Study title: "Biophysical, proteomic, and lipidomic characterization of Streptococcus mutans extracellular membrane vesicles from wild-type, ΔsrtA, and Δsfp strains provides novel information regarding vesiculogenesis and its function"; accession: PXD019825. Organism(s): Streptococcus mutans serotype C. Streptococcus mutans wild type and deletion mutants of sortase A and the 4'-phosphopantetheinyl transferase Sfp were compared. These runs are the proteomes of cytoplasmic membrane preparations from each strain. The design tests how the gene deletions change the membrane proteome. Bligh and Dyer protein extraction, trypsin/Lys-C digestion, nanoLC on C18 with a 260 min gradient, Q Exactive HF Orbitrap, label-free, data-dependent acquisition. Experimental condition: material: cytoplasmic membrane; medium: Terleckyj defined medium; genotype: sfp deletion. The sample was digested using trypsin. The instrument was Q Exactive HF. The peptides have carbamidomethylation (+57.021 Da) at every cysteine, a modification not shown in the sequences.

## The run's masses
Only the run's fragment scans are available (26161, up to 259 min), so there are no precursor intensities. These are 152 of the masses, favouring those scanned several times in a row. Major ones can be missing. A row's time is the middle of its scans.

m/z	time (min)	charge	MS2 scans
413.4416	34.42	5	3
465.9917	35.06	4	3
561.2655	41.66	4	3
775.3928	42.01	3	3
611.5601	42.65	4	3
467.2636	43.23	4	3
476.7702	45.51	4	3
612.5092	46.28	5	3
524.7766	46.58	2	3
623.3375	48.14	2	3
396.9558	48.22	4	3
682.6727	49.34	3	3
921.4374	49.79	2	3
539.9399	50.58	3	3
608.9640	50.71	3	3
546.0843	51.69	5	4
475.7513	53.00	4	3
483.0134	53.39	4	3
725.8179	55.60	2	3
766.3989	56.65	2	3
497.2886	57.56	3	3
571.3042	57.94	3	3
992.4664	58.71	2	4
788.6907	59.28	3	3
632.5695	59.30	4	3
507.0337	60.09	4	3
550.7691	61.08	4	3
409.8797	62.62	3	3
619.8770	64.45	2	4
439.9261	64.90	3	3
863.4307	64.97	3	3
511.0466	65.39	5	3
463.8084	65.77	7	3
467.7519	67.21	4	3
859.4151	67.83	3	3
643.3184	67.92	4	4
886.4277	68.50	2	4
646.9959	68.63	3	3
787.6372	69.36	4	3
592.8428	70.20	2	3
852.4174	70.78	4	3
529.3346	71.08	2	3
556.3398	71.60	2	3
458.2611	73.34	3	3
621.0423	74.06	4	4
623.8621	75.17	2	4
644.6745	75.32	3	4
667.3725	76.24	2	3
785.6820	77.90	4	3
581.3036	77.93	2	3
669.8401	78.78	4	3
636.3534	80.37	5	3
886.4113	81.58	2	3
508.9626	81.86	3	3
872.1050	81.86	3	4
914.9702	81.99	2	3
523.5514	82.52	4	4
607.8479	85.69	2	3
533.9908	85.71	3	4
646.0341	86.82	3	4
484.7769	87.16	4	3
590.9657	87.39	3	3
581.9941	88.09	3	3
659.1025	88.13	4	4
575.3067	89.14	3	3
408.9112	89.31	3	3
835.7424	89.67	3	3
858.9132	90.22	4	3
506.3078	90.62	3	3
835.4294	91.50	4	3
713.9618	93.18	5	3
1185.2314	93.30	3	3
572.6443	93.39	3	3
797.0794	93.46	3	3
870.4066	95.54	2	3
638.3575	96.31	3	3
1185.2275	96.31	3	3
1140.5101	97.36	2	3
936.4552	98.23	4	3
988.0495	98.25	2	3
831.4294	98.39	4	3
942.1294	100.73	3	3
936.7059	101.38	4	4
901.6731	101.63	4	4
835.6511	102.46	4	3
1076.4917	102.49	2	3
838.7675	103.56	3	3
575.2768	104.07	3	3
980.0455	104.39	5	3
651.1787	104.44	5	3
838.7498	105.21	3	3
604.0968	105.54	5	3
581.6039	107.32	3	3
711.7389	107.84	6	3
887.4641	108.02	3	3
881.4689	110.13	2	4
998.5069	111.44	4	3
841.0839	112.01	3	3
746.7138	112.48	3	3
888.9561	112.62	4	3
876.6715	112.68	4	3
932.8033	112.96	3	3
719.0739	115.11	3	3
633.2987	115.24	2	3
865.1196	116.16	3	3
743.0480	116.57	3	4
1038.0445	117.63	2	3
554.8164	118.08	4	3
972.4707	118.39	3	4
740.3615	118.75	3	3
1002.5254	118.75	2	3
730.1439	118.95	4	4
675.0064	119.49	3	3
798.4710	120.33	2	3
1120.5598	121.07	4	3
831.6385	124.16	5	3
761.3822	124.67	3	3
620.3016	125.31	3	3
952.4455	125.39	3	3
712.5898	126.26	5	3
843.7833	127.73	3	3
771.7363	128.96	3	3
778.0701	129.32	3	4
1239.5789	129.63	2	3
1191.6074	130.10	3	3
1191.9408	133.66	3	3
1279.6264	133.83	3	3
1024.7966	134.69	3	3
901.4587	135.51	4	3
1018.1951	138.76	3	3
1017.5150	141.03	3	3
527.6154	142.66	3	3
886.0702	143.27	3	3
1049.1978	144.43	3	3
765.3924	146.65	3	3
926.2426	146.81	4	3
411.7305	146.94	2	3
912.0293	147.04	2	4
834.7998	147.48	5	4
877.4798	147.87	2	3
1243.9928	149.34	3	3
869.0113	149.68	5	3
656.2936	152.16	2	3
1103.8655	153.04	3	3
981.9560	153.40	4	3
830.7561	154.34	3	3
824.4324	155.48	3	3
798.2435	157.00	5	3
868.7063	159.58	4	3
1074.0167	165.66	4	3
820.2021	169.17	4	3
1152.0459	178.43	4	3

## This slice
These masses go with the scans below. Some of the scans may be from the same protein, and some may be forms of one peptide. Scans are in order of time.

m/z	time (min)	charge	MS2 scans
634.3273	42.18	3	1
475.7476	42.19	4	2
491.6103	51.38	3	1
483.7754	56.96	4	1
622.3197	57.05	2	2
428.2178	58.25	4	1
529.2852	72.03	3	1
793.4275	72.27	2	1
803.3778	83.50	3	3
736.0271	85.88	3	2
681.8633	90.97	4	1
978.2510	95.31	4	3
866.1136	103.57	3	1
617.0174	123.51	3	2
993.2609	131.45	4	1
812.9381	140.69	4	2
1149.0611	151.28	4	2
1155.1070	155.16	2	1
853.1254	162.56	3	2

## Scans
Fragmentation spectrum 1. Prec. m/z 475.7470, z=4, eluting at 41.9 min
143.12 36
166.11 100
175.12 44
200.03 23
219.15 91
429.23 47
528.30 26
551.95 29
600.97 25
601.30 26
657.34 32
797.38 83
Labelled peaks: 166.11 (y_2^2+) | 219.15 (a_2) | 429.23 (y_7^2+) | 175.12 (y_1) | 657.34 (y_5) | 551.95 (y_14^3+) | 600.97 (y_15^3+)
Assignment: VFGIERPEDVTPNDRR 90%

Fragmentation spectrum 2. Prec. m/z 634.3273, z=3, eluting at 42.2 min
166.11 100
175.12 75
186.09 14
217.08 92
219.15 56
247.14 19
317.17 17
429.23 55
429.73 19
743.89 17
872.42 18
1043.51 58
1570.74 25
Labelled peaks: 166.11 (y_2^2+) | 175.12 (y_1) | 1043.51 (b_9) | 219.15 (a_2) | 429.23 (y_7^2+) | 247.14 (b_2)
Assignment: VFGIERPEDVTPNDRR with an M+1 precursor 90%

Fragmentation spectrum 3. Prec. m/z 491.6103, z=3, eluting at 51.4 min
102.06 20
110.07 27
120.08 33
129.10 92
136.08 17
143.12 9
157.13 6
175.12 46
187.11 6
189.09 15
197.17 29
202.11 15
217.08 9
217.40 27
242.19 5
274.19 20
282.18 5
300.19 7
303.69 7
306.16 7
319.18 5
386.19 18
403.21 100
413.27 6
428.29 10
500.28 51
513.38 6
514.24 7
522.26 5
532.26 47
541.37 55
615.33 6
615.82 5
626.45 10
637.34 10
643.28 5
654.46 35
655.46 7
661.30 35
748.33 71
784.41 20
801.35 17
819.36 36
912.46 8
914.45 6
Labelled peaks: 403.21 (y_3) | 748.33 (y_6) | 541.37 (b_5) | 532.26 (y_4) | 175.12 (y_1) | 819.36 (y_7) | 661.30 (y_5) | 102.06 (imm(E)) | 386.19 (y_3-NH3) | 801.35 (y_7-H2O) | 189.09 (internal SE-CO) | 202.11 (y_3^2+) | 428.29 (b_4) | 217.08 (internal SE) | 300.19 (internal ISV) | 306.16 (y_2) | 514.24 (y_4-H2O) | 914.45 (y_8-H2O) | 413.27 (internal ISVL) | 513.38 (a_5) | 187.11 (internal SV) | 242.19 (b_2) | 643.28 (y_5-H2O) | 282.18 (internal ISV-H2O)
Assignment: KISVLLASEEPMR 99%

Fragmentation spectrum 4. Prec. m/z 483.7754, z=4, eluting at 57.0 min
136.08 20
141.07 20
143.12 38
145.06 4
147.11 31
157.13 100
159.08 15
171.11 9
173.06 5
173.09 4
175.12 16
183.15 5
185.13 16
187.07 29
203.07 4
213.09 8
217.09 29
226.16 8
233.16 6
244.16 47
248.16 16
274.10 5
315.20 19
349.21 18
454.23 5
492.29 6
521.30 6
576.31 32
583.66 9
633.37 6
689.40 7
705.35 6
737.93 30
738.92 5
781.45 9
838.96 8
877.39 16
Labelled peaks: 157.13 (a_2) | 147.11 (y_1) | 737.93 (y_12^2+) | 187.07 (internal AD) | 349.21 (y_3) | 248.16 (y_2) | 185.13 (b_2) | 159.08 (internal AD-CO) | 781.45 (y_13^2+) | 838.96 (y_14^2+) | 689.40 (y_11^2+) | 492.29 (y_12^3+) | 521.30 (y_13^3+) | 274.10 (internal ADS) | 203.07 (internal DS)
Assignment: AIADSPIKREELFITTK 99%

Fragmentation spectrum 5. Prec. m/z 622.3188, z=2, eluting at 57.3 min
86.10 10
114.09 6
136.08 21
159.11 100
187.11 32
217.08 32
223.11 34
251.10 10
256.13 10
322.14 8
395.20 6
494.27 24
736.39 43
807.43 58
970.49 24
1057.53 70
Labelled peaks: 159.11 (a_2) | 1057.53 (y_9) | 807.43 (y_7) | 736.39 (y_6) | 223.11 (internal SY-CO) | 187.11 (b_2) | 494.27 (y_4) | 970.49 (y_8) | 136.08 (imm(Y)) | 251.10 (internal SY) | 256.13 (b_3-H2O) | 86.10 (imm(L/I)) | 322.14 (internal SYA) | 395.20 (y_3)
Assignment: SVSYALEVGYR 99%

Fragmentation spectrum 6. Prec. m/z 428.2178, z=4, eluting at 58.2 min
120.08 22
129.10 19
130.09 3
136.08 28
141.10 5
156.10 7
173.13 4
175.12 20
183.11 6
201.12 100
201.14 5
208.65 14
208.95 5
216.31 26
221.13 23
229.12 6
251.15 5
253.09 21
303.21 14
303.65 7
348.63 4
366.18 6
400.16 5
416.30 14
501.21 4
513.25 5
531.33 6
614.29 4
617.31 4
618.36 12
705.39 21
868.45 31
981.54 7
Labelled peaks: 201.12 (a_2) | 868.45 (y_7) | 136.08 (imm(Y)) | 120.08 (imm(F)) | 705.39 (y_6) | 253.09 (internal DH) | 175.12 (y_1) | 208.65 (y_3^2+) | 303.21 (y_2) | 416.30 (y_3) | 618.36 (y_5) | 981.54 (y_8) | 366.18 (internal DHI) | 531.33 (y_4) | 229.12 (b_2) | 251.15 (internal HI) | 513.25 (internal FDHI) | 400.16 (internal FDH) | 501.21 (internal TFDH) | 617.31 (y_10^2+)
Assignment: DITFDHIYSSDLKR 99%

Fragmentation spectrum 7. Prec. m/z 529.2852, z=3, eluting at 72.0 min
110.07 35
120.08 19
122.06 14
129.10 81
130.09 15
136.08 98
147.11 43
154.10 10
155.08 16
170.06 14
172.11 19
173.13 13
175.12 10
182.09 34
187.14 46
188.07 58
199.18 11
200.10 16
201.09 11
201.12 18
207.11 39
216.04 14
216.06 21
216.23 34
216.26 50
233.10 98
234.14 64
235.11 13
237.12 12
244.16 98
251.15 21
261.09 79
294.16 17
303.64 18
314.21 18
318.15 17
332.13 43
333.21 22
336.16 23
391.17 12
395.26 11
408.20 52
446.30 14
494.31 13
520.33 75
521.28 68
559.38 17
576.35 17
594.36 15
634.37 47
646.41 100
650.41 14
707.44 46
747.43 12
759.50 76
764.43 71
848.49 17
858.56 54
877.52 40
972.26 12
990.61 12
Labelled peaks: 136.08 (imm(Y)) | 244.16 (y_2) | 233.10 (a_2) | 129.10 (y_1-H2O) | 261.09 (b_2) | 764.43 (y_7) | 408.20 (internal NGVH) | 332.13 (b_3) | 147.11 (y_1) | 877.52 (y_8) | 110.07 (imm(H)) | 336.16 (internal AYT) | 294.16 (internal GVH) | 318.15 (internal AYT-H2O) | 576.35 (y_5-NH3) | 130.09 (y_1-NH3) | 494.31 (y_4) | 990.61 (y_9)
Assignment: MEAYTLINGVHIPK 99%
Another precursor seems to contribute: QAVLSLLVSK (2+, m/z 529.33): 200.10 (b_2) | 234.14 (y_2) | 333.21 (y_3) | 446.30 (y_4) | 559.38 (y_5) | 646.41 (y_6) | 759.50 (y_7) | 858.56 (y_8)

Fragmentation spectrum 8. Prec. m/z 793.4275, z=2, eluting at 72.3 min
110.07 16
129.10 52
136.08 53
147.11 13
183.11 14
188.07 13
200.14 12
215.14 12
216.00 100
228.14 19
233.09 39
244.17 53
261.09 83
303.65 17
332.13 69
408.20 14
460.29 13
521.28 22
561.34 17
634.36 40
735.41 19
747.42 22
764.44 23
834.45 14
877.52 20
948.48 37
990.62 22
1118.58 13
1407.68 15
Same neutral mass as scan 7, at another charge and at about the same time. Recurring here: scan 7's b_2, b_3, y_1, y_2, y_7, y_8 and y_9.
Labelled peaks: 261.09 (b_2) | 332.13 (b_3) | 244.17 (y_2) | 136.08 (imm(Y)) | 129.10 (y_1-H2O) | 233.09 (a_2) | 764.44 (y_7) | 747.42 (y_7-NH3) | 990.62 (y_9) | 877.52 (y_8) | 228.14 (internal IN) | 110.07 (imm(H)) | 408.20 (internal NGVH) | 147.11 (y_1) | 200.14 (internal IN-CO) | 215.14 (internal TL)
Assignment: MEAYTLINGVHIPK 99%

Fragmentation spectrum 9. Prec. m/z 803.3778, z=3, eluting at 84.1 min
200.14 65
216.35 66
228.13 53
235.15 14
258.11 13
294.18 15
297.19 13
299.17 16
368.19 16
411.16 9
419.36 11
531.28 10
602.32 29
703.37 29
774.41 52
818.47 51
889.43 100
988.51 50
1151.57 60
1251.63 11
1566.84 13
Labelled peaks: none made
Assignment: unidentified
Part of the spectrum fits: SGNPSMGVGAGNGAVYVDATANLER (3+, m/z 803.05): 602.32 (y_5) | 703.37 (y_6) | 774.41 (y_7) | 889.43 (y_8) | 988.51 (y_9) | 1151.57 (y_10)

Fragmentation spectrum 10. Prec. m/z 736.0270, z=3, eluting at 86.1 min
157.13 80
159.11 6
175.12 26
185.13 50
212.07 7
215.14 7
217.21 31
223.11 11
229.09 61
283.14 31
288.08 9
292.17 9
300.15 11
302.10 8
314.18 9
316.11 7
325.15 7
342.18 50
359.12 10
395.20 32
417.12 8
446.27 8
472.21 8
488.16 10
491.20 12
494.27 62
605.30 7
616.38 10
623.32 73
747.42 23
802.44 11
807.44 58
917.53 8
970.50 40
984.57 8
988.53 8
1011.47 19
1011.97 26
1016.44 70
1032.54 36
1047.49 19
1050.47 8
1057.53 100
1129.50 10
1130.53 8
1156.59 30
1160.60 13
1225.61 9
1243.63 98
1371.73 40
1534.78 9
Against scan 5, this peptide measures about 962.44 Da heavier. The peaks in common include that scan's y_3, y_4, y_7, y_8 and y_9.
Labelled peaks: 1057.53 (y_9) | 1243.63 (y_11) | 157.13 (a_2) | 623.32 (y_5) | 494.27 (y_4) | 807.44 (y_7) | 185.13 (b_2) | 970.50 (y_8) | 1371.73 (y_12) | 395.20 (y_3) | 1156.59 (y_10) | 1011.97 (y_18^2+ M+1) | 175.12 (y_1) | 1011.47 (y_18^2+) | 300.15 (b_3) | 359.12 (internal ADGD) | 292.17 (internal YK) | 288.08 (internal DGD) | 1534.78 (y_13) | 1225.61 (y_11-H2O) | 1050.47 (b_10) | 472.21 (b_5) | 302.10 (internal GDE) | 417.12 (internal DGDE) | 605.30 (y_5-H2O) | 316.11 (internal DEA)
Assignment: LADGDEAYKSVSYALEVGYR 99%

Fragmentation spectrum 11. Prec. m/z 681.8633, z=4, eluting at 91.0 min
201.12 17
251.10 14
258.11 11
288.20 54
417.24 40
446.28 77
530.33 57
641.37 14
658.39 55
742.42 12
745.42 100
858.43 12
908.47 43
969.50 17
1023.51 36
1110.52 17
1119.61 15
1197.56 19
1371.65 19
Labelled peaks: 745.42 (y_6) | 446.28 (b_4) | 530.33 (y_4) | 658.39 (y_5) | 288.20 (y_2) | 908.47 (y_7) | 417.24 (y_3) | 1023.51 (y_8) | 1197.56 (y_10) | 1110.52 (y_9) | 201.12 (internal LS) | 251.10 (internal YS) | 641.37 (y_5-NH3) | 858.43 (b_7)
Assignment: KAFVPEWKESVLLSSDYSQIELR 99%

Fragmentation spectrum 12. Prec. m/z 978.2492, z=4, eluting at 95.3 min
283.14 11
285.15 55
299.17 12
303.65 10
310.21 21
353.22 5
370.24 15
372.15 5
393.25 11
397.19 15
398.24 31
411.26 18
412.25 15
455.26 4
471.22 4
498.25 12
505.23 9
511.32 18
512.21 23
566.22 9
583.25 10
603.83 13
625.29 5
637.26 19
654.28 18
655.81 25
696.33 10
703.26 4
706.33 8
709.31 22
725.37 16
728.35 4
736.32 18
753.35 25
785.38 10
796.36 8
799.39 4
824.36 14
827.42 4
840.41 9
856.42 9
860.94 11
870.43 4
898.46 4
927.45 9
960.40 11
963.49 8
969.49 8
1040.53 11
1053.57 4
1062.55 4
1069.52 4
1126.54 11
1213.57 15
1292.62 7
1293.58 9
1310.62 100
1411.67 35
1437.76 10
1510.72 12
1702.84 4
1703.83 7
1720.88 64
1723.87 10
Labelled peaks: 1310.62 (y_12) | 1720.88 (y_16) | 285.15 (b_3) | 1411.67 (y_13) | 398.24 (b_4) | 655.81 (y_12^2+) | 512.21 (internal PNAND) | 310.21 (internal VPL) | 511.32 (b_5) | 411.26 (internal PLVT) | 725.37 (y_6) | 370.24 (a_4) | 412.25 (internal NAIL) | 1213.57 (y_11) | 498.25 (y_4) | 1510.72 (y_14) | 299.17 (internal NAI) | 283.14 (internal APN) | 1126.54 (y_10) | 860.94 (y_16^2+) | 583.25 (internal PNANDA) | 1437.76 (b_17) | 1293.58 (y_12-NH3) | 840.41 (y_7) | 706.33 (y_13^2+) | 1292.62 (y_12-H2O) | 1703.83 (y_16-NH3) | 372.15 (internal ANDA) | 1069.52 (y_9) | 471.22 (internal QDNL)
Assignment: VNAILGPATSGATAAAAPNANDAAVPLVTPSGTQDNLTYSK 90%

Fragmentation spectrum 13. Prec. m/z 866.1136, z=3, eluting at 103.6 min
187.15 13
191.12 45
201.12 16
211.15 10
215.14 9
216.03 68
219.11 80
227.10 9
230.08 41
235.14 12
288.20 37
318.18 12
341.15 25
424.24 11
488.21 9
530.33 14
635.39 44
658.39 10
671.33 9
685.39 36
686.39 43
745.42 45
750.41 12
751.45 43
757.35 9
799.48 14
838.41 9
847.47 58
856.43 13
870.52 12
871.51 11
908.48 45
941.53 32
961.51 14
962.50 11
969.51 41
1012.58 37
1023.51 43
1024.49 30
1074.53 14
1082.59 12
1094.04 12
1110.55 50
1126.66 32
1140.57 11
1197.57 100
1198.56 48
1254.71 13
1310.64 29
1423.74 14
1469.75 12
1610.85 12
Compared with scan 11, this peptide measures about 128.11 Da lighter. Recurring here: that scan's y_2, y_4, y_5, y_6, y_7, y_8, y_9 and y_10.
Labelled peaks: 1197.57 (y_10) | 219.11 (b_2) | 1110.55 (y_9) | 191.12 (a_2) | 745.42 (y_6) | 908.48 (y_7) | 1023.51 (y_8) | 288.20 (y_2) | 530.33 (y_4) | 1423.74 (y_12) | 1074.53 (b_9) | 1469.75 (b_13-NH3) | 318.18 (b_3) | 658.39 (y_5) | 757.35 (internal PEWKES)
Assignment: AFVPEWKESVLLSSDYSQIELR 99%

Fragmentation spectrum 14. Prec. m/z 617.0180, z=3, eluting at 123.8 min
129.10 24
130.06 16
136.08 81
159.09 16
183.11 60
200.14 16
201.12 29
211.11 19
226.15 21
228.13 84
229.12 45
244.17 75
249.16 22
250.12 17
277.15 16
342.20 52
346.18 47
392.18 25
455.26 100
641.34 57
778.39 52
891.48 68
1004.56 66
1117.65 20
Labelled peaks: 455.26 (y_4) | 228.13 (b_2) | 136.08 (imm(Y)) | 244.17 (y_2) | 891.48 (y_7) | 1004.56 (y_8) | 641.34 (y_5) | 342.20 (internal LDL) | 778.39 (y_6) | 229.12 (internal LD) | 201.12 (internal LD-CO) | 392.18 (internal YLD) | 129.10 (y_1-H2O) | 249.16 (internal YL-CO) | 226.15 (y_2-H2O) | 1117.65 (y_9) | 211.11 (b_2-NH3) | 277.15 (internal YL) | 159.09 (imm(W)) | 200.14 (a_2)
Assignment: LNYLDLLLIHWPNPK 99%

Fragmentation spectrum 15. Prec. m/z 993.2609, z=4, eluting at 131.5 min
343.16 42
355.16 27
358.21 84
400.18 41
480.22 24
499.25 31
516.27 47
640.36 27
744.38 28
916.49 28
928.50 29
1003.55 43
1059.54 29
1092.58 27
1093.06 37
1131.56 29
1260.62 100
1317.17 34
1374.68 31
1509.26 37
Labelled peaks: none made
Assignment: unknown

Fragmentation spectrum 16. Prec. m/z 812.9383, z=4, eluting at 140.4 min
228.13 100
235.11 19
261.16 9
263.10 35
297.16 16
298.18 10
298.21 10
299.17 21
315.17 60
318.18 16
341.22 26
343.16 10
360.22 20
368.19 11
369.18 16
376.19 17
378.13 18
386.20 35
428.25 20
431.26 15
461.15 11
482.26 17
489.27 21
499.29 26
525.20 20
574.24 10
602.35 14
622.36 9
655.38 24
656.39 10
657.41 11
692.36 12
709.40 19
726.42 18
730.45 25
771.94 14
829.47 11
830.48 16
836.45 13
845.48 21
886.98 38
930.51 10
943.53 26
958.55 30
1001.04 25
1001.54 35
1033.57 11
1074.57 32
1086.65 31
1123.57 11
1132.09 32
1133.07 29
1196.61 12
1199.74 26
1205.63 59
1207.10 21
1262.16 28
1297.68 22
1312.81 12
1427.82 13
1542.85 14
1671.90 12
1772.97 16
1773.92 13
Labelled peaks: 228.13 (b_2) | 315.17 (internal LSN) | 1205.63 (y_20^2+) | 886.98 (y_15^2+) | 1001.54 (y_17^2+ M+1) | 263.10 (internal FD) | 386.20 (internal SNLA) | 1132.09 (y_19^2+) | 1074.57 (y_18^2+) | 1086.65 (y_9) | 958.55 (y_8) | 1262.16 (y_21^2+) | 341.22 (b_3) | 1199.74 (y_10) | 943.53 (y_16^2+) | 730.45 (y_6) | 1001.04 (y_17^2+) | 655.38 (b_6) | 1297.68 (y_22^2+) | 299.17 (internal NLA) | 845.48 (y_7) | 489.27 (y_4) | 525.20 (internal FDFD) | 360.22 (y_3) | 428.25 (b_4) | 235.11 (internal FD-CO) | 378.13 (internal DFD) | 726.42 (b_7) | 376.19 (internal IFD) | 297.16 (internal LSN-H2O) | 1772.97 (y_15) | 1542.85 (y_13) | 602.35 (y_5) | 771.94 (y_13^2+) | 836.45 (y_14^2+) | 1427.82 (y_12) | 1312.81 (y_11) | 1671.90 (y_14) | 1196.61 (y_20-H2O^2+) | 1123.57 (y_19-NH3^2+) | 343.16 (internal ENV) | 298.21 (internal LAI) | 261.16 (internal IF)
Assignment: NILSNLAIFDFDLTEDDILKLDKIENVK 99%

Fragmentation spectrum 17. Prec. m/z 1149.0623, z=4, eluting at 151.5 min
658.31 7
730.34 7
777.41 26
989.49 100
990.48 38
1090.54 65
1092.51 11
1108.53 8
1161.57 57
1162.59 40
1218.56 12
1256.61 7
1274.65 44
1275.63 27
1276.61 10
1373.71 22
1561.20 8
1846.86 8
Labelled peaks: none made
Assignment: no reliable match

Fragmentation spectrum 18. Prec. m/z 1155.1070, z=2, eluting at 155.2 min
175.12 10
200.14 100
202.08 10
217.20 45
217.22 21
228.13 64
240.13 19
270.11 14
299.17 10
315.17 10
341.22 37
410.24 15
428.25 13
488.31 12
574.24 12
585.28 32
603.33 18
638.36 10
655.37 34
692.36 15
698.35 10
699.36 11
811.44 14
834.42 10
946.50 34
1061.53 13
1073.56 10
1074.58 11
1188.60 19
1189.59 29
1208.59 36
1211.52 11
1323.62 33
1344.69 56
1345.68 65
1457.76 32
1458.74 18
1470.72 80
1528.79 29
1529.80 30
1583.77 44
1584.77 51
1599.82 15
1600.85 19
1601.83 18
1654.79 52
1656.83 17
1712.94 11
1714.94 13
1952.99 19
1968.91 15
Against scan 16, this peptide measures about 939.52 Da lighter. Recurring here: scan 16's b_2, b_3, b_4 and b_6. Moved by the same mass: that scan's y_12 to 488.31 (y_4 here), y_13 to 603.33 (y_5 here).
Labelled peaks: 200.14 (a_2) | 1470.72 (y_12) | 1345.68 (b_12-H2O) | 228.13 (b_2) | 1654.79 (y_14) | 1584.77 (y_13 M+1) | 1583.77 (y_13) | 341.22 (b_3) | 1208.59 (y_10) | 946.50 (y_8) | 655.37 (b_6) | 1323.62 (y_11) | 603.33 (y_5) | 1458.74 (b_13-H2O) | 410.24 (b_4-H2O) | 428.25 (b_4) | 1061.53 (y_9) | 488.31 (y_4) | 638.36 (b_6-NH3) | 202.08 (internal SN) | 299.17 (internal NLA)
Assignment: NILSNLAIFDFDLTEDDILK 90%

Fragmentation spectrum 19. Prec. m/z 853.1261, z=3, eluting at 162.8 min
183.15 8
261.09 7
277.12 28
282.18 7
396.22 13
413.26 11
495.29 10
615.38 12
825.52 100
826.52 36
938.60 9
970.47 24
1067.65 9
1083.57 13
Labelled peaks: 825.52 (y_8) | 277.12 (internal FE) | 970.47 (b_9) | 396.22 (internal PLAN) | 1083.57 (b_10) | 615.38 (y_6) | 413.26 (y_8^2+) | 495.29 (internal PLANV) | 938.60 (y_9) | 1067.65 (y_10) | 282.18 (internal PLA) | 261.09 (internal EM)
Assignment: LSANDQLDLLFEMELPLANVLAK 90%

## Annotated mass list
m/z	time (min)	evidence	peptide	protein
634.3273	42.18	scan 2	VFGIERPEDVTPNDRR with an M+1 precursor	polI
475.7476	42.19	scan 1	VFGIERPEDVTPNDRR	polI
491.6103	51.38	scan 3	KISVLLASEEPMR	polI
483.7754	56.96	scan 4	AIADSPIKREELFITTK	Reductase (Q8DUR6)
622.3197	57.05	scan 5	SVSYALEVGYR	Reductase (Q8DUR6)
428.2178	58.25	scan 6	DITFDHIYSSDLKR	Histidine phosphatase family protein (A0AAX1K4N7)
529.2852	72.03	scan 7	MEAYTLINGVHIPK	Reductase (Q8DUR6)
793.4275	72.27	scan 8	MEAYTLINGVHIPK	Reductase (Q8DUR6)
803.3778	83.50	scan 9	unlabelled	-
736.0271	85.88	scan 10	LADGDEAYKSVSYALEVGYR	Reductase (Q8DUR6)
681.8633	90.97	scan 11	KAFVPEWKESVLLSSDYSQIELR	polI
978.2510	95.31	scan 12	VNAILGPATSGATAAAAPNANDAAVPLVTPSGTQDNLTYSK	-
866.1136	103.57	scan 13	AFVPEWKESVLLSSDYSQIELR	polI
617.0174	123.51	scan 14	LNYLDLLLIHWPNPK	Reductase (Q8DUR6)
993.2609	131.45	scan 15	unlabelled	-
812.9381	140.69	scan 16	NILSNLAIFDFDLTEDDILKLDKIENVK	Reductase (Q8DUR6)
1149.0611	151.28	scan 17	unlabelled	-
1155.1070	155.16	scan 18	NILSNLAIFDFDLTEDDILK	Reductase (Q8DUR6)
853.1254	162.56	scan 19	LSANDQLDLLFEMELPLANVLAK	polI

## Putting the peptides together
- Scans 1, 2, 3, 11, 13 and 19: 5 peptides of DNA polymerase I (polI, Q8DVZ5). These scans cover residues 450-462, 465-487, 639-661 and 690-705 of its 878 residues.
- Scans 4, 5, 7, 8, 10, 14, 16 and 18: 7 peptides of Reductase (SMU_837, Q8DUR6). These scans cover residues 1-14, 22-41, 58-74, 98-112 and 243-270 of its 280 residues.